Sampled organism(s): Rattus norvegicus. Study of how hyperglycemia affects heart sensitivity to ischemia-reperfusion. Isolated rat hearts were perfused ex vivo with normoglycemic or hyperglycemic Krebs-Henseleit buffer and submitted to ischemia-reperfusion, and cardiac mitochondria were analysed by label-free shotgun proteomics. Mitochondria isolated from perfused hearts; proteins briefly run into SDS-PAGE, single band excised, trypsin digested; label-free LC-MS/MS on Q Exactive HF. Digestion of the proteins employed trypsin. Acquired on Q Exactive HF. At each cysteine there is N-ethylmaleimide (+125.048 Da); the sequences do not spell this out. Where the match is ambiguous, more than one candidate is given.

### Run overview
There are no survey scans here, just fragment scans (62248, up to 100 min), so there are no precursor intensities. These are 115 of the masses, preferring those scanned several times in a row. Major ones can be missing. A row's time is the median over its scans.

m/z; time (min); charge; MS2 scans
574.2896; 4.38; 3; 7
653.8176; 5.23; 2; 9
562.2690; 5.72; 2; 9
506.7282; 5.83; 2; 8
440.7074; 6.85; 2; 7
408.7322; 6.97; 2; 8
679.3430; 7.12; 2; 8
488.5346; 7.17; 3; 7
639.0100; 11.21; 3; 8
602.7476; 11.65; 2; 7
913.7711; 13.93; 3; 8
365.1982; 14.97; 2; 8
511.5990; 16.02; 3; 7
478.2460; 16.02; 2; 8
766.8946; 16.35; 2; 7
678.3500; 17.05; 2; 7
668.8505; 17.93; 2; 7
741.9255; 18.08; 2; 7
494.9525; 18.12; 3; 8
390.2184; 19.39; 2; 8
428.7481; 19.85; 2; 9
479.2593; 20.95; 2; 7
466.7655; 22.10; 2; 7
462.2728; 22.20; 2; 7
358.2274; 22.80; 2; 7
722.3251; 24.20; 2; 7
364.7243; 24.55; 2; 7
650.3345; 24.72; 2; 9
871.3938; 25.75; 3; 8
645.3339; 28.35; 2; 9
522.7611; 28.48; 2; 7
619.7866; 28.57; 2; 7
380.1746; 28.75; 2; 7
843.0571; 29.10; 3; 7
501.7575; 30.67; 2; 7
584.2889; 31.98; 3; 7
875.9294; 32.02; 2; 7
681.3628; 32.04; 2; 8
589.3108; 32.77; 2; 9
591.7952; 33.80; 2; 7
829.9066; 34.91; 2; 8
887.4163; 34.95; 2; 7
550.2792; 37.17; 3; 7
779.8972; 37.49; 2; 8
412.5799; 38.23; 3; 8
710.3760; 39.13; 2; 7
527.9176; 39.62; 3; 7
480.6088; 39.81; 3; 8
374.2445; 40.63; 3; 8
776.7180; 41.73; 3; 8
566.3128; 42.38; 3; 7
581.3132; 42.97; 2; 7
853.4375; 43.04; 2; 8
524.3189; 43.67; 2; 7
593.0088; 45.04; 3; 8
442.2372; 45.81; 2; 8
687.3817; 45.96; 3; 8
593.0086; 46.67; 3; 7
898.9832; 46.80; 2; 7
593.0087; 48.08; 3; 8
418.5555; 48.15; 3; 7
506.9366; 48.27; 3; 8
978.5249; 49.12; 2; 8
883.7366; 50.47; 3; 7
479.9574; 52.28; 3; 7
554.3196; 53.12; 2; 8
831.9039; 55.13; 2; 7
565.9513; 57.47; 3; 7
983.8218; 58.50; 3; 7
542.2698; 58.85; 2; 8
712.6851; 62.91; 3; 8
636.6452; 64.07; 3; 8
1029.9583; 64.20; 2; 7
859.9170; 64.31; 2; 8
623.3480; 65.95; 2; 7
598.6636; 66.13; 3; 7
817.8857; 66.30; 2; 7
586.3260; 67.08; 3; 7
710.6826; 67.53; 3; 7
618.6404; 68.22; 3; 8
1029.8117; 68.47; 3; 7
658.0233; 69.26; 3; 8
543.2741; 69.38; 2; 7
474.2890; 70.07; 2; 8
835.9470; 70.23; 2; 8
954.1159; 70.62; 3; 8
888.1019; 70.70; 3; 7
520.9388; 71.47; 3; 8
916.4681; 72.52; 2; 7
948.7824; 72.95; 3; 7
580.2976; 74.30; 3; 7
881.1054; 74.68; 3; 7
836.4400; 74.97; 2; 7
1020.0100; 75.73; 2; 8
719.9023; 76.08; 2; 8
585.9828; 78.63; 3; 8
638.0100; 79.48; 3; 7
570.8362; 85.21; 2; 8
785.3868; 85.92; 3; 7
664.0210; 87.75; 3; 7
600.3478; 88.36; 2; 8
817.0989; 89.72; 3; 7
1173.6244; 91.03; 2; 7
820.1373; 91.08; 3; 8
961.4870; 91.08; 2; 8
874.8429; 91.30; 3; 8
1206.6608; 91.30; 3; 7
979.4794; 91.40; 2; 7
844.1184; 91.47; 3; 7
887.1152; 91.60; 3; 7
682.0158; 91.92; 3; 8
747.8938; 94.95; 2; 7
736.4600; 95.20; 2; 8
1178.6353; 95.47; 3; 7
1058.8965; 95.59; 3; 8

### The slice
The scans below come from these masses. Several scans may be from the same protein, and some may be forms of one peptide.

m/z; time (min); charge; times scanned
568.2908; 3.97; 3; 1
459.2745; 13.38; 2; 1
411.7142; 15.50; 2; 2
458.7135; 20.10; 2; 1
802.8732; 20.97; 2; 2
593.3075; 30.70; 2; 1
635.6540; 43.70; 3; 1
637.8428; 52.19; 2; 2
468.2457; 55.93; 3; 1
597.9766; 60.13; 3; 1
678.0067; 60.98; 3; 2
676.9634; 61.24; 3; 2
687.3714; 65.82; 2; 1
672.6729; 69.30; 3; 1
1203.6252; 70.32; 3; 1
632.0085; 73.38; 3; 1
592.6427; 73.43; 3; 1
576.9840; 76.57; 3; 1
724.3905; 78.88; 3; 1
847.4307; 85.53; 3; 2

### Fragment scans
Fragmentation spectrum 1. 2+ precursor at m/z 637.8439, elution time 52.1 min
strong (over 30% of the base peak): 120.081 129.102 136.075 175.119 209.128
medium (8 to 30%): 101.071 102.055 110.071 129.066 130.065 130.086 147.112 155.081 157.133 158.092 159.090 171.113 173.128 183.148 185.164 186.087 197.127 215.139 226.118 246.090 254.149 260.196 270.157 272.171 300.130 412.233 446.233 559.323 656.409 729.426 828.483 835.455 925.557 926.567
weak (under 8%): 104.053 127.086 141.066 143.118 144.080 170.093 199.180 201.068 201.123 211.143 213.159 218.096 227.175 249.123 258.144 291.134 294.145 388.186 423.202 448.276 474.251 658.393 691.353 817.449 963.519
Assignment: NANFVAVLNQGK (confidence 0.99)
From: ATP-binding cassette sub-family B member 10, mitochondrial (Abcb10, Q5FVL8)
Peak labels:
y1-H2O: 129.102
immonium F: 120.081
y1: 147.112
immonium Q: 101.071
y1-NH3: 130.086
b2: 186.087
y7: 729.426
a2: 158.092
b3: 300.130
y8: 828.483
y4: 446.233
y5: 559.323
y6: 658.393

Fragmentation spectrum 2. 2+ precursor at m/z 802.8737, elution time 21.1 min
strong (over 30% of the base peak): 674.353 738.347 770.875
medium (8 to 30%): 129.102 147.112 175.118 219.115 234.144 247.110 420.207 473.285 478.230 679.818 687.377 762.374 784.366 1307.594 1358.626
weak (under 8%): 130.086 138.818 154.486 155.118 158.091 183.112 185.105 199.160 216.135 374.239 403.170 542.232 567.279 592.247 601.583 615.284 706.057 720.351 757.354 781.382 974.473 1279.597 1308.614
Assignment: M[+15.9949]VSGAYRQEFGESK (confidence 0.90)
From: Methylmalonyl-CoA mutase, mitochondrial (Mmut, D3ZKG1)
Peak labels:
parent-CH4SO^2: 770.875
y2: 234.144
y1-H2O: 129.102
a2: 219.115
y12: 1358.626
b12-CH4SO: 1307.594
b2: 247.110
y4: 420.207
y1: 147.112
y12^2: 679.818
y5: 567.279
y1-NH3: 130.086
y2-H2O: 216.135
y13-H2O^2: 720.351
b2-CH4SO: 183.112

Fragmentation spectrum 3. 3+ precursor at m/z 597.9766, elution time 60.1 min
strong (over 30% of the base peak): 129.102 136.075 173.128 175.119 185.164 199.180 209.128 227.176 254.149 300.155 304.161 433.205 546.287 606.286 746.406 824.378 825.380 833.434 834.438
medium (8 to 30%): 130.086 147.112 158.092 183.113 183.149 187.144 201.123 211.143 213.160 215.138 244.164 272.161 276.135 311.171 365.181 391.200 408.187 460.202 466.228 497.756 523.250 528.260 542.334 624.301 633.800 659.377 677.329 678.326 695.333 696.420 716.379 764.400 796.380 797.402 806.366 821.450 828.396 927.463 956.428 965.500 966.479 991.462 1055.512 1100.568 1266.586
Assignment: IIADIFQYTAQHM[+15.9949]PK (confidence 0.99)
From: Methylmalonyl-CoA mutase, mitochondrial (Mmut, D3ZKG1)
Peak labels:
a2: 199.180
y1-H2O: 129.102
immonium Y: 136.075
b2: 227.176
y8: 991.462
y1: 147.112
y8-CH4SO: 927.463
y2: 244.164
y7: 828.396
y7-CH4SO: 764.400
y3: 391.200
y10: 1266.586
y10^2: 633.800
y4: 528.260
y1-NH3: 130.086

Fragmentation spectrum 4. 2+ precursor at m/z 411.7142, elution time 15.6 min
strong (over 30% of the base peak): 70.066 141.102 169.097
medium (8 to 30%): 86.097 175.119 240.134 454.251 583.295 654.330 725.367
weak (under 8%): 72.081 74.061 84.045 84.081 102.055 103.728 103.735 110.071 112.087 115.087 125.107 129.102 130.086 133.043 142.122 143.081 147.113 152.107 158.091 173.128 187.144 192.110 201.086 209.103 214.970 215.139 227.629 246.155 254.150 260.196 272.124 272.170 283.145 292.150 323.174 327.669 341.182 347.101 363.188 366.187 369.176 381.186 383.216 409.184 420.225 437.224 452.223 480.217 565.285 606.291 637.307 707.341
Assignment: SSPPAHAR (confidence 0.80)
From: Transcription factor AP-2-alpha (Tfap2a, A0A8I5Y4U0), if the peptide is right
Peak labels:
immonium P: 70.066
y4: 454.251
y1: 175.119
y3: 383.216
y2: 246.155
immonium H: 110.071
y3-NH3: 366.187
b4: 369.176
y4-NH3: 437.224
a4: 341.182
b3: 272.124
y1-NH3: 158.091
immonium R-NH3: 112.087
y4^2: 227.629

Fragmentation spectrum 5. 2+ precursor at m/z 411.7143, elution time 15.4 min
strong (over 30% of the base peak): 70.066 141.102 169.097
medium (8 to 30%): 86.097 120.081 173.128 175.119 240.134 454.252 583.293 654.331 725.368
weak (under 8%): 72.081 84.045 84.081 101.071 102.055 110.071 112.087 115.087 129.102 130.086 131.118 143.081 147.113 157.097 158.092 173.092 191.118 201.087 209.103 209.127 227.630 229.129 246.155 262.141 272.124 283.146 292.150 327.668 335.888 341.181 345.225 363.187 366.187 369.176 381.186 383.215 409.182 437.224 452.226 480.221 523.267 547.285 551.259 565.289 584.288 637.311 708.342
Assignment: SSPPAHAR (confidence 0.85)
From: Transcription factor AP-2-alpha (Tfap2a, A0A8I5Y4U0)
Peak labels:
immonium P: 70.066
y4: 454.252
y1: 175.119
y3: 383.215
immonium H: 110.071
y2: 246.155
b4: 369.176
immonium R-NH3: 112.087
y3-NH3: 366.187
y1-NH3: 158.092
b3: 272.124
y4-NH3: 437.224
a4: 341.181
y2-NH3: 229.129
y4^2: 227.630

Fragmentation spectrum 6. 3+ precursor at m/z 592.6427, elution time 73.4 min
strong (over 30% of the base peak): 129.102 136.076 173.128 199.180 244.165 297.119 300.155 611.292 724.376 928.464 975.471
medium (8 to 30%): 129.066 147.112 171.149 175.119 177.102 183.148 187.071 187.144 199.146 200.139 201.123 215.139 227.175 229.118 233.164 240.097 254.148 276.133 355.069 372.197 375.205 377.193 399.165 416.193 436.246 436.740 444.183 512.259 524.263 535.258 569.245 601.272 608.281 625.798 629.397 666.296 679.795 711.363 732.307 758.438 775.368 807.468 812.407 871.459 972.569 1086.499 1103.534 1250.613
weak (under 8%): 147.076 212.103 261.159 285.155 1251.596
Compared with scan 3, the neutral mass is about 16.00 Da lighter. Shared peaks include that scan's b2, y1 and y2. Shifted by that mass, divided by the ion's charge: scan 3's y3 to 375.205, y4 to 512.259, y7 to 812.407, y8 to 975.471, y10^2 to 625.798.
Assignment: IIADIFQYTAQHMPK (confidence 0.99)
From: Methylmalonyl-CoA mutase, mitochondrial (Mmut, D3ZKG1)
Peak labels:
a2: 199.180
IAD internal: 300.155
y2: 244.165
y1-H2O: 129.102
y8: 975.471
immonium Y: 136.076
b2: 227.175
y7: 812.407
y9: 1103.534
y10: 1250.613
y1: 147.112
y6: 711.363
y13^2: 775.368
y9-NH3: 1086.499
y3: 375.205
y10^2: 625.798
y4: 512.259

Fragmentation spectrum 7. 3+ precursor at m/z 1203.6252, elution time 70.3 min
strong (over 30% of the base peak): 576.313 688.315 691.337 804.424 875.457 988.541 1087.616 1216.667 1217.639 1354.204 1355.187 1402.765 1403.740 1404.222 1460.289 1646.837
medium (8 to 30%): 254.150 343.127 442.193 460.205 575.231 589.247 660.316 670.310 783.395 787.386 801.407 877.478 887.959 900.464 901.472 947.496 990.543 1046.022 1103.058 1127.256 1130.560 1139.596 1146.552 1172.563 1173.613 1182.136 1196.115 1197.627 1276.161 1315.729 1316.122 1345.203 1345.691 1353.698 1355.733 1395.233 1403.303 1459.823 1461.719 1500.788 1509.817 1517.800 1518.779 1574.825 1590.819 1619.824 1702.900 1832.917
Assignment: IDSGSEVIVGVN[+0.9840]KYQLEKEDSVEVLAIDNTSVR isolated at M+2 (confidence 0.70); IDSGSEVIVGVNKYQ[+0.9840]LEKEDSVEVLAIDNTSVR isolated at M+2 (confidence 0.20)
From: Methylmalonyl-CoA mutase, mitochondrial (Mmut, D3ZKG1)
Peak labels (best match):
y25^2: 1403.740
y24^2: 1354.204
y8: 875.457
y26^2: 1460.289
b7: 688.315
y11: 1216.667
y9: 988.541
y5: 576.313
y7: 804.424
y6: 691.337
y13: 1402.765
y15: 1646.837
y10: 1087.616
b7-H2O: 670.310
b5: 460.205
b6: 589.247
b8: 801.407
y24-NH3^2: 1345.691
y14: 1517.800
y12: 1315.729
y27^2: 1509.817
b20^2: 1103.058
b17: 1832.917
y7-NH3: 787.386
y22^2: 1276.161
y25-NH3^2: 1395.233
b8-H2O: 783.395
b9 M+1: 901.472
b9: 900.464
b22^2: 1196.115
y16^2: 887.959
b15: 1590.819
y27-H2O^2: 1500.788
y24-H2O^2: 1345.203
b21^2: 1146.552
b5-H2O: 442.193

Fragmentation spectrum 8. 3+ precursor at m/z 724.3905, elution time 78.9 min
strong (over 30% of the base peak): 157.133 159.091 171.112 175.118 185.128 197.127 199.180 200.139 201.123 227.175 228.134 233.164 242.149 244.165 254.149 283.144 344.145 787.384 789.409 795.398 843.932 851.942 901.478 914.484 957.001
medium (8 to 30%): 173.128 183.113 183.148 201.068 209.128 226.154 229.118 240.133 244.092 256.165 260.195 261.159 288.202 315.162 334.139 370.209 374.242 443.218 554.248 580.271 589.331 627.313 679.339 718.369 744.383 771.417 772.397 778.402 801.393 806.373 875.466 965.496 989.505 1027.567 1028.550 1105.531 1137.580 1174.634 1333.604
Assignment: AAVQVLDDIEKSLAEKQQSV (confidence 0.90)
From: Methylmalonyl-CoA mutase, mitochondrial (Mmut, D3ZKG1)
Peak labels:
y16^2: 901.478
y15^2: 851.942
b3: 242.149
y7: 789.409
y17-NH3^2: 957.001
LDD internal: 344.145
y14^2: 795.398
y5: 589.331
b4: 370.209
y6: 718.369
y4-H2O: 443.218
y17^2: 965.496
y3-H2O: 315.162

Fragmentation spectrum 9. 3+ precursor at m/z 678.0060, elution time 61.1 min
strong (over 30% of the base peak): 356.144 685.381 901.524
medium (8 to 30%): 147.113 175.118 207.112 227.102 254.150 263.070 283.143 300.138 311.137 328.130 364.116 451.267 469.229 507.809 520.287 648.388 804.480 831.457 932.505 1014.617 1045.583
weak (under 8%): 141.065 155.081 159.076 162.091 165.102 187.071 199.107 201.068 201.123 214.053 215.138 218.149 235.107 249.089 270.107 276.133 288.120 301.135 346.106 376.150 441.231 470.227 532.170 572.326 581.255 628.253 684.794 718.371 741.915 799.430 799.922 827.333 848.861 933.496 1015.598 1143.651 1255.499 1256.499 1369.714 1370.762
Assignment: ADTM[+15.9949]DLPEELPGVKPFTR (confidence 0.99)
From: Methylmalonyl-CoA mutase, mitochondrial (Mmut, D3ZKG1)
Peak labels:
y8: 901.524
y12^2: 685.381
PEE internal: 356.144
y8^2: 451.267
y4: 520.287
LPEE internal: 469.229
DTM[+15.9949] internal: 364.116
PE internal: 227.102
y7: 804.480
PGV internal: 254.150
y5: 648.388
y9: 1014.617
M[+15.9949]D internal: 263.070
y1: 175.118
y9^2: 507.809
y10: 1143.651
y14^2: 799.430
b3: 288.120
PE-CO internal: 199.107
M[+15.9949]DL internal: 376.150
b2: 187.071
b5-H2O: 532.170
y13^2: 741.915
b3-H2O: 270.107
TM[+15.9949] internal: 249.089
PG internal: 155.081
DTM[+15.9949]-H2O internal: 346.106
a2: 159.076
y10^2: 572.326

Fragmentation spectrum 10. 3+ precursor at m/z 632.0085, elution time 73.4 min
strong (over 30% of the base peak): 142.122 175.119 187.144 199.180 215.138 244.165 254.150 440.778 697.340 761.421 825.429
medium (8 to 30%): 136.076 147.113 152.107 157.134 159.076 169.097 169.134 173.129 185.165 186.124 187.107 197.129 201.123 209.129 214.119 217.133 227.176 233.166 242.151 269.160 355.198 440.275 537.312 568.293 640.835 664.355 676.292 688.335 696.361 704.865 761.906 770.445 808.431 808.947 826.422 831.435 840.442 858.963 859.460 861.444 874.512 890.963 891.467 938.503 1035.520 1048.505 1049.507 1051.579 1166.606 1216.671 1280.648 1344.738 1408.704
Assignment: LTGTIQNDILKEFM[+15.9949]VR (confidence 0.99)
From: Methylmalonyl-CoA mutase, mitochondrial (Mmut, D3ZKG1)
Peak labels:
a2: 187.144
b2: 215.138
y1: 175.119
IL-CO internal: 199.180
b3-H2O: 254.150
y5: 697.340
y6: 825.429
a3: 244.165
y12^2: 761.421
y14^2: 840.442
y11-NH3^2: 696.361
y7: 938.503
y11^2: 704.865
y15^2 M+1: 891.467
y10-CH4SO: 1216.671
b2-H2O: 197.129
y4: 568.293
y10: 1280.648
IQ internal: 242.151
y15-CH4SO^2 M+1: 859.460
y10^2: 640.835
TG internal: 159.076
b4-H2O: 355.198
y15-CH4SO^2: 858.963
y8: 1051.579
y7-CH4SO: 874.512
y15^2: 890.963
y9: 1166.606
IL internal: 227.176
y11: 1408.704
y14-H2O^2: 831.435

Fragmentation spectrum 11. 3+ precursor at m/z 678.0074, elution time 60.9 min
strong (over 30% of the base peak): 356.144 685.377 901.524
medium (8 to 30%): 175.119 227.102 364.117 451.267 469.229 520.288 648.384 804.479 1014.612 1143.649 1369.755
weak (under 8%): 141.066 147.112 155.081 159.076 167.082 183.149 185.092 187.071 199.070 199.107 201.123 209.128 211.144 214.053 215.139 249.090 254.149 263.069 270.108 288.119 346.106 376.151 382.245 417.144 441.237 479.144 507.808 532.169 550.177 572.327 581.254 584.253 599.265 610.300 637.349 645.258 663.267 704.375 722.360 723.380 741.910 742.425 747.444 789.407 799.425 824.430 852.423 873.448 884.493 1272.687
Same precursor as scan 9 and at about the same time. Recurring here: that scan's y8^2, y9, y9^2, y10, y10^2, y12^2, y13^2 and y14^2.
Assignment: ADTM[+15.9949]DLPEELPGVKPFTR (confidence 0.99)
From: Methylmalonyl-CoA mutase, mitochondrial (Mmut, D3ZKG1)
Peak labels:
y8: 901.524
y12^2: 685.377
PEE internal: 356.144
y8^2: 451.267
y4: 520.288
LPEE internal: 469.229
DTM[+15.9949] internal: 364.117
PE internal: 227.102
y7: 804.479
y5: 648.384
y9: 1014.612
y1: 175.119
y12: 1369.755
y10: 1143.649
M[+15.9949]D internal: 263.069
PGV internal: 254.149
y13^2: 741.910
b2: 187.071
b3: 288.119
y9^2: 507.808
TM[+15.9949] internal: 249.090
M[+15.9949]DL internal: 376.151
b5-H2O: 532.169
PE-CO internal: 199.107
PG internal: 155.081
b3-H2O: 270.108
b5: 550.177
DTM[+15.9949]-H2O internal: 346.106
y14^2: 799.425
y11: 1272.687
PGVK internal: 382.245
b4-H2O: 417.144
b6-H2O: 645.258
DTM[+15.9949]D internal: 479.144
y10^2: 572.327
a2: 159.076
y8-NH3: 884.493
y6: 747.444
b6: 663.267
LP-CO internal: 183.149
b6-CH4SO: 599.265
LP internal: 211.144

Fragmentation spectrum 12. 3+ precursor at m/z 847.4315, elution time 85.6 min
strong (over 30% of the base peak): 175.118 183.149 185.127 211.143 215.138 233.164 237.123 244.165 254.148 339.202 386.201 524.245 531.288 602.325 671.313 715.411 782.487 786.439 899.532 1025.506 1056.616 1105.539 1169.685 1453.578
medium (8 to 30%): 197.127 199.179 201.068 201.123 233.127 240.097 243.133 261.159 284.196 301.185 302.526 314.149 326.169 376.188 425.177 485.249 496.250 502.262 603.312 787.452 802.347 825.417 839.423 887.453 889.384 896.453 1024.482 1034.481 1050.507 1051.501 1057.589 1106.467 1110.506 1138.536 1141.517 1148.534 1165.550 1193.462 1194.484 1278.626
Assignment: SLNALTQCAASGDGNILALAVDAAR (confidence 0.90)
From: Methylmalonyl-CoA mutase, mitochondrial (Mmut, D3ZKG1)
Peak labels:
y8: 786.439
y9: 899.532
y1: 175.118
y6: 602.325
y7: 715.411
y5: 531.288
b4: 386.201
b2: 201.123
LAV internal: 284.196

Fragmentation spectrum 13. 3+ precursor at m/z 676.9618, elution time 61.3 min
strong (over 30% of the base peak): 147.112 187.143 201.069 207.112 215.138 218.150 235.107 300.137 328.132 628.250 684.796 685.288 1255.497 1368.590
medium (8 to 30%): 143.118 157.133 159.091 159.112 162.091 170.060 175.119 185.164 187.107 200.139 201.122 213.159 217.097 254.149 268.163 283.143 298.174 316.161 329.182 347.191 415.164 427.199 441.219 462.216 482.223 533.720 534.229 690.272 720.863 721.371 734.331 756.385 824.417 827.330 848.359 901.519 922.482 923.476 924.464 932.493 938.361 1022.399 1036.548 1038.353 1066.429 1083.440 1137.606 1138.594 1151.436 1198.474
Assignment: FSVCVLGDQQHCDEAK (confidence 0.99)
From: Large ribosomal subunit protein uL1 (Rpl10a, P62907)
Peak labels:
VC-CO internal: 300.137
VC internal: 328.132
a2: 207.112
y10: 1255.497
y11^2: 684.796
b2: 235.107
y1: 147.112
y10^2: 628.250
y11: 1368.590
y2: 218.150
y6: 827.330
b2-H2O: 217.097
VL-CO internal: 185.164
y5: 690.272
SV-CO internal: 159.112
b3-H2O: 316.161
SVC internal: 415.164
y13^2: 848.359
y12^2: 734.331
y8-NH3: 1066.429
y3-H2O: 329.182
y8: 1083.440
y8-NH3^2: 533.720
b6-H2O: 756.385
VCV internal: 427.199
y2-NH3: 201.122
y9: 1198.474
VL internal: 213.159
SV internal: 187.107
y2-H2O: 200.139
y3: 347.191
y7-NH3: 938.361
y4: 462.216

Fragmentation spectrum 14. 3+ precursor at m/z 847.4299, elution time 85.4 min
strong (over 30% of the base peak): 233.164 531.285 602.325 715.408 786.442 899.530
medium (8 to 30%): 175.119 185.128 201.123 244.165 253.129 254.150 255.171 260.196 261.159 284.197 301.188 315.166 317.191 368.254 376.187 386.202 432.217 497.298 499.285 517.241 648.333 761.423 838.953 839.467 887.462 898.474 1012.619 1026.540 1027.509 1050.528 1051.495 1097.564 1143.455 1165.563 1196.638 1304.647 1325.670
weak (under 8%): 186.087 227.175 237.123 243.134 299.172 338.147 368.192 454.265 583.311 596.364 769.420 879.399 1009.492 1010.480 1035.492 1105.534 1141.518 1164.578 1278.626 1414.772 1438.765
The same precursor as scan 12 and at about the same time. Shared peaks include that scan's b2, b4, y1, y5, y6, y7, y8 and y9.
Assignment: SLNALTQCAASGDGNILALAVDAAR (confidence 0.99)
From: Methylmalonyl-CoA mutase, mitochondrial (Mmut, D3ZKG1)
Peak labels:
y8: 786.442
y9: 899.530
y6: 602.325
y7: 715.408
y5: 531.285
y3: 317.191
y1: 175.119
b4: 386.202
y4: 432.217
b3: 315.166
b5: 499.285
b2: 201.123
AL internal: 185.128
y10: 1012.619
LAV internal: 284.197
LNA internal: 299.172
b4-H2O: 368.192
b6-NH3: 583.311
IL internal: 227.175
y8-NH3: 769.420
NA internal: 186.087

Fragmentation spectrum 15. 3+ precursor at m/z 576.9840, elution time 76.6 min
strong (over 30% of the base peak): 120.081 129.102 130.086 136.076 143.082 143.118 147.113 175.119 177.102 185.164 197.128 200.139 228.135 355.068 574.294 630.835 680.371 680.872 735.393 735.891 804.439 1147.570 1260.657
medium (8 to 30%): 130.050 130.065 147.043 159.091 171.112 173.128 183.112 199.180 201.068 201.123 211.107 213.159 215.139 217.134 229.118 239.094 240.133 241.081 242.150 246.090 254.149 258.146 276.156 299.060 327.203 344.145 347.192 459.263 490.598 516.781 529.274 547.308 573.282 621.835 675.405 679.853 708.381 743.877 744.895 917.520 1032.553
Compared with scan 8, this peptide measures about 442.22 Da lighter. The peaks in common include scan 8's b3. Moved by the same mass, divided by the ion's charge: scan 8's y5 to 147.113 (y1 here), y6 to 276.156 (y2 here), y7 to 347.192 (y3 here), y14^2 to 574.294 (y10^2 here), y15^2 to 630.835 (y11^2 here).
Assignment: AAVQVLDDIEKSLAEK (confidence 0.99)
From: Methylmalonyl-CoA mutase, mitochondrial (Mmut, D3ZKG1)
Peak labels:
y1-H2O: 129.102
y13-NH3^2: 735.891
b2: 143.082
y11^2: 630.835
y1: 147.113
y10: 1147.570
y12^2 M+1: 680.872
y12^2: 680.371
y13-H2O^2: 735.393
y7: 804.439
y1-NH3: 130.086
y10^2: 574.294
y11: 1260.657
y9: 1032.553
b3: 242.150
y6: 675.405
y2-H2O: 258.146
y3: 347.192
y2: 276.156
LDD internal: 344.145
y5: 547.308
VQV internal: 327.203
y11-H2O^2: 621.835
y9^2: 516.781
y8^2: 459.263
y8: 917.520

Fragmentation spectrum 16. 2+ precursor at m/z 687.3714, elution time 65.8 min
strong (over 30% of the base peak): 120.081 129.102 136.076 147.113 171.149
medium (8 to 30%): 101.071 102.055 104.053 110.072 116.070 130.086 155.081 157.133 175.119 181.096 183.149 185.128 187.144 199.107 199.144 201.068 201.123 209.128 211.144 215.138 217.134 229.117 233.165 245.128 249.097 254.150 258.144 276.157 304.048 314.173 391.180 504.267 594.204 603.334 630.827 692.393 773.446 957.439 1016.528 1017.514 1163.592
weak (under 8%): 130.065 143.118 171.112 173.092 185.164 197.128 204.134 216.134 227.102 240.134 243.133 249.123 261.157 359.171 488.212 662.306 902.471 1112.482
Assignment: LPFNEGIVLDEK (confidence 0.99)
From: ATP-binding cassette sub-family B member 10, mitochondrial (Abcb10, Q5FVL8)
Peak labels:
y1-H2O: 129.102
immonium F: 120.081
y1: 147.113
immonium E: 102.055
a2: 183.149
y1-NH3: 130.086
y2: 276.157
y2-H2O: 258.144
y11^2: 630.827
b2: 211.144
y9: 1016.528
y4: 504.267
y7: 773.446
y10: 1163.592
y5: 603.334
y3: 391.180
PFN internal: 359.171
y8: 902.471
PFNE internal: 488.212

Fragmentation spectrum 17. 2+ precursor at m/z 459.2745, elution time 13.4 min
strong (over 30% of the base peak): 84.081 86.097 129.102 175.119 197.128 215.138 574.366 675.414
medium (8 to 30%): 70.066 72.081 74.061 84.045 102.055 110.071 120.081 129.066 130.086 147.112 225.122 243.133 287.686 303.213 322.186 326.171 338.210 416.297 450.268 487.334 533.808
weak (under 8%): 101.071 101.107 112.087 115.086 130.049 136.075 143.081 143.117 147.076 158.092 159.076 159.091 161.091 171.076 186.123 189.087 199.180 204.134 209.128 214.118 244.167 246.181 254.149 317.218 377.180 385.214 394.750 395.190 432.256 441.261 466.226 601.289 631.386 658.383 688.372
Assignment: EITSAIKR (confidence 0.99)
From: Methylmalonyl-CoA mutase, mitochondrial (Mmut, D3ZKG1)
Peak labels:
a2: 215.138
y6: 675.414
immonium K-NH3: 84.081
immonium L/I: 86.097
y1: 175.119
y5: 574.366
immonium T: 74.061
y6^2: 338.210
parent-H2O^2: 450.268
y4: 487.334
a1: 102.055
y3: 416.297
immonium E-H2O: 84.045
b2: 243.133
y5^2: 287.686
b3-H2O: 326.171
y2: 303.213
b2-H2O: 225.122
immonium R-NH3: 112.087
y4^2: 244.167
TS-CO internal: 161.091
y1-NH3: 158.092
y6-NH3: 658.383
y7^2: 394.750
immonium K: 101.107
TS-H2O internal: 171.076
TS internal: 189.087
SA internal: 159.076

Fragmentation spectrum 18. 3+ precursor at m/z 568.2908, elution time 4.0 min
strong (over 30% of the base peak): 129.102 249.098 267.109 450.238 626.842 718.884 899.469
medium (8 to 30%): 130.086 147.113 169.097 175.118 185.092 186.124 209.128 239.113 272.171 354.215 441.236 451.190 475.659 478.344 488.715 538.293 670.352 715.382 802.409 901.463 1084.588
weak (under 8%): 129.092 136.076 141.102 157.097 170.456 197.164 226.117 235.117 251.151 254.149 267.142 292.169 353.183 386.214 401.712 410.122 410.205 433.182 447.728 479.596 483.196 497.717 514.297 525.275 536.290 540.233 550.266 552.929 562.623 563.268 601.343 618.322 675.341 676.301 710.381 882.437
Assignment: [+42.0106]-SHPSPAGKPSNSKNPR (confidence 0.99)
From: Peptidyl-prolyl cis-trans isomerase D (Ppid, Q6DGG0)
Peak labels:
y8: 899.469
b2: 267.109
b2-H2O: 249.098
y14^2: 718.884
y12^2: 626.842
y8^2: 450.238
PAGK internal: 354.215
GK internal: 186.124
y13^2: 670.352
y1: 175.118
PS internal: 185.092
y7: 802.409
a2: 239.113
y6: 715.382
b9: 901.463
y8-H2O^2: 441.236
b4: 451.190
PA internal: 169.097
y10: 1084.588
y2: 272.171
b7: 676.301
PS-CO internal: 157.097
y15^3: 525.275
PA-CO internal: 141.102
y3: 386.214
HP internal: 235.117
y12-NH3^2: 618.322
PAG internal: 226.117
y5: 601.343
y8-NH3: 882.437
parent-NH3^3: 562.623
y7^2: 401.712
PSPA internal: 353.183
PSPAG internal: 410.205
b4-H2O: 433.182
y5-H2O^2: 292.169
y14-NH3^2: 710.381

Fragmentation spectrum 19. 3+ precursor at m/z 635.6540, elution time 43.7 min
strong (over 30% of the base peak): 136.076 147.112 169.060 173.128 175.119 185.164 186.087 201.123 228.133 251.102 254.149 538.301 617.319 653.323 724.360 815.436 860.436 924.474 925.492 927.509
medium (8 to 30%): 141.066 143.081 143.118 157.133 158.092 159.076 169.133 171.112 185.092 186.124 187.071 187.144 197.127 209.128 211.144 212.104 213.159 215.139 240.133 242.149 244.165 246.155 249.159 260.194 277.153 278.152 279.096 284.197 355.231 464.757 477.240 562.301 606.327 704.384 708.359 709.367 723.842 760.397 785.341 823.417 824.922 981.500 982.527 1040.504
Assignment: GQAEDRQPVTVADYISR (confidence 0.99)
From: RNA-binding protein FXR1 (Fxr1, A0ABK0M4P6)
Peak labels:
immonium Y: 136.076
y8: 924.474
y15^2: 860.436
y1: 175.119
y6: 724.360
y4: 538.301
b2: 186.087
b2-NH3: 169.060
y5: 653.323
y7: 823.417
a2: 158.092
b7: 785.341
y14^2: 824.922
y13^2: 760.397

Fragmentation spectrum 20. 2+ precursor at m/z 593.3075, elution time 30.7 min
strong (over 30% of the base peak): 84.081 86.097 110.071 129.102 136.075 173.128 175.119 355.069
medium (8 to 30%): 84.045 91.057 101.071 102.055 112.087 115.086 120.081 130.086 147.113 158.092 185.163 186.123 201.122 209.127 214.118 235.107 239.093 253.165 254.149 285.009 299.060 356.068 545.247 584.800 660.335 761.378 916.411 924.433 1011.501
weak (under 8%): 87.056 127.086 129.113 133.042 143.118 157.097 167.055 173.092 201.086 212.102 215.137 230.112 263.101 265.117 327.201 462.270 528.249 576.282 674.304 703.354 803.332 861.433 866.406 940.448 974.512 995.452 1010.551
Assignment: LRIEECAAR (confidence 0.99)
From: Methylmalonyl-CoA mutase, mitochondrial (Mmut, D3ZKG1)
Peak labels:
immonium L/I: 86.097
y1: 175.119
immonium E: 102.055
b2-NH3: 253.165
y7: 916.411
immonium E-H2O: 84.045
y1-NH3: 158.092
b8: 1011.501
immonium R-NH3: 112.087
y4: 545.247
parent-NH3^2: 584.800
y6: 803.332
immonium R: 129.113
y8-NH3^2: 528.249
y5: 674.304
b7: 940.448

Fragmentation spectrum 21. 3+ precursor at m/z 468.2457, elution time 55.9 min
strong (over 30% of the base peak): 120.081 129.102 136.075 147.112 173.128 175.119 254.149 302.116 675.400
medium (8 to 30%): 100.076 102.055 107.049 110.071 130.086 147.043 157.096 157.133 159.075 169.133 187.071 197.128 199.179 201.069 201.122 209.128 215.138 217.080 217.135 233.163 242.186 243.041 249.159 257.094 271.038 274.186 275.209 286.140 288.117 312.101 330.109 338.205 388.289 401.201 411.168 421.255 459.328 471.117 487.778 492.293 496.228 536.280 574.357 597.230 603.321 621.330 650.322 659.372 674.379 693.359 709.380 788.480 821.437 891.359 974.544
Assignment: CTVGEITDALKK (confidence 0.99)
From: Methylmalonyl-CoA mutase, mitochondrial (Mmut, D3ZKG1)
Peak labels:
y1-H2O: 129.102
y6: 675.400
a2: 302.116
y1: 147.112
y5: 574.357
a1: 201.069
b2-H2O: 312.101
y2: 275.209
y1-NH3: 130.086
y4: 459.328
immonium E: 102.055
y9: 974.544
TDA internal: 288.117
b2: 330.109
y7: 788.480
VGE internal: 286.140
b5-H2O: 597.230
GEIT internal: 401.201
y9^2: 487.778
y6^2: 338.205
b3-H2O: 411.168
y3: 388.289

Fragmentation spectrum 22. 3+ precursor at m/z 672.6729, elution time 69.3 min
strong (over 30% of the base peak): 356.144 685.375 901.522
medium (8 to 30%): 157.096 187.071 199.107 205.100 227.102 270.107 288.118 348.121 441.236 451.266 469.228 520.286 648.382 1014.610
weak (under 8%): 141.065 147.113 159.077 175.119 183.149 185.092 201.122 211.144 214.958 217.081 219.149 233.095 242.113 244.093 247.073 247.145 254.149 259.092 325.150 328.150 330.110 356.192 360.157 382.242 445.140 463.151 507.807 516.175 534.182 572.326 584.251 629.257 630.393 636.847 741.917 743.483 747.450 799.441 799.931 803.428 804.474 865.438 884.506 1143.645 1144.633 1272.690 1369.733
Against scan 9, the neutral mass is about 16.00 Da lighter. Recurring here: that scan's y8^2, y9, y9^2, y10, y10^2, y12^2, y13^2 and y14^2.
Assignment: ADTMDLPEELPGVKPFTR (confidence 0.99)
From: Methylmalonyl-CoA mutase, mitochondrial (Mmut, D3ZKG1)
Peak labels:
y8: 901.522
PEE internal: 356.144
y12^2: 685.375
LPEE internal: 469.228
b3: 288.118
PE internal: 227.102
DTM internal: 348.121
y8^2: 451.266
y4: 520.286
b2: 187.071
b3-H2O: 270.107
y9: 1014.610
GV internal: 157.096
y5: 648.382
PE-CO internal: 199.107
TM-CO internal: 205.100
y1: 175.119
y12: 1369.733
y13^2: 741.917
y7: 804.474
y10: 1143.645
y11: 1272.690
y9^2: 507.807
a2: 159.077
MD internal: 247.073
PGV internal: 254.149
DTM-H2O internal: 330.110
DT internal: 217.081
y14^2: 799.441
TM internal: 233.095
y8-NH3: 884.506
y11^2: 636.847
b5-H2O: 516.175
y10^2: 572.326
b5: 534.182
y6: 747.450
b6-H2O: 629.257
LP-CO internal: 183.149
LP internal: 211.144
EE internal: 259.092
DTMD internal: 463.151
MDL internal: 360.157
PGVK internal: 382.242

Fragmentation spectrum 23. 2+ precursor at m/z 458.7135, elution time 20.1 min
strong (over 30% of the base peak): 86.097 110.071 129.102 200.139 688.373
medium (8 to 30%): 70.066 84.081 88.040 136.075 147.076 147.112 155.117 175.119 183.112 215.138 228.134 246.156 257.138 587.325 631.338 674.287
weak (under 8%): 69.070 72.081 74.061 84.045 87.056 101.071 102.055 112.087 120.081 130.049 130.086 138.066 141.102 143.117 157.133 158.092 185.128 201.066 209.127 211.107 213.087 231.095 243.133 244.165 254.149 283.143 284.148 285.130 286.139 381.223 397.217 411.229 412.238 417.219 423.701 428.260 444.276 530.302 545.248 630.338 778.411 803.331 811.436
Relative to scan 20, the neutral mass is about 269.19 Da lighter. The peaks in common include scan 20's y1, y4 and y6.
Assignment: IEECAAR (confidence 0.90)
From: Methylmalonyl-CoA mutase, mitochondrial (Mmut, D3ZKG1)
Peak labels:
immonium L/I: 86.097
y1: 175.119
a2: 215.138
y2: 246.156
y5: 674.287
immonium E-H2O: 84.045
immonium E: 102.055
b2: 243.133
y6: 803.331
y4: 545.248
y1-NH3: 158.092
immonium R-NH3: 112.087
Further peaks fit a co-eluting peptide: NLTGLNQR (2+), giving b2 228.134, y3 417.219, y4 530.302, y5 587.325, y6 688.373

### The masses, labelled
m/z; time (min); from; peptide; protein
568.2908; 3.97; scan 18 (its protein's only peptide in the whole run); [+42.0106]-SHPSPAGKPSNSKNPR; Ppid (rests on one peptide)
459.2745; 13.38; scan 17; EITSAIKR; Mmut
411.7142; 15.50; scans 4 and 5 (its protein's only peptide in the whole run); SSPPAHAR; Tfap2a (rests on one peptide)
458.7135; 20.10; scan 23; IEECAAR; Mmut
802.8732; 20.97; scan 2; M[+15.9949]VSGAYRQEFGESK; Mmut
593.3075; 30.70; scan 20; LRIEECAAR; Mmut
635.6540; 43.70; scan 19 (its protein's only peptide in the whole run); GQAEDRQPVTVADYISR; Fxr1 (rests on one peptide)
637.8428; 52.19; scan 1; NANFVAVLNQGK; Abcb10
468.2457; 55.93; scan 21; CTVGEITDALKK; Mmut
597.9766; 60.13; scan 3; IIADIFQYTAQHM[+15.9949]PK; Mmut
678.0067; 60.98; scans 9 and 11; ADTM[+15.9949]DLPEELPGVKPFTR; Mmut
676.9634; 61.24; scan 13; FSVCVLGDQQHCDEAK; Rpl10a
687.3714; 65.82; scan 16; LPFNEGIVLDEK; Abcb10
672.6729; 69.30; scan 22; ADTMDLPEELPGVKPFTR; Mmut
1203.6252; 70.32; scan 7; IDSGSEVIVGVN[+0.9840]KYQLEKEDSVEVLAIDNTSVR isolated at M+2 (uncertain); Mmut
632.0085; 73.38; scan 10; LTGTIQNDILKEFM[+15.9949]VR; Mmut
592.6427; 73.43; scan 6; IIADIFQYTAQHMPK; Mmut
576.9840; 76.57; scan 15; AAVQVLDDIEKSLAEK; Mmut
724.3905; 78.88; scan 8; AAVQVLDDIEKSLAEKQQSV; Mmut
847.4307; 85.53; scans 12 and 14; SLNALTQCAASGDGNILALAVDAAR; Mmut

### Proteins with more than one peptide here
- Scans 1 and 16: 2 peptides of ATP-binding cassette sub-family B member 10, mitochondrial (Abcb10, Q5FVL8). These scans cover residues 440-451 and 662-673 of its 715 residues.
- Scans 2, 3, 6, 7, 8, 9, 10, 11, 12, 14, 15, 17, 20, 21, 22 and 23: 12 peptides of Methylmalonyl-CoA mutase, mitochondrial (Mmut, D3ZKG1). These scans cover residues 159-176, 296-311, 324-338, 549-557, 562-594, 616-640, 643-654, 665-686 and 814-833 of its 833 residues.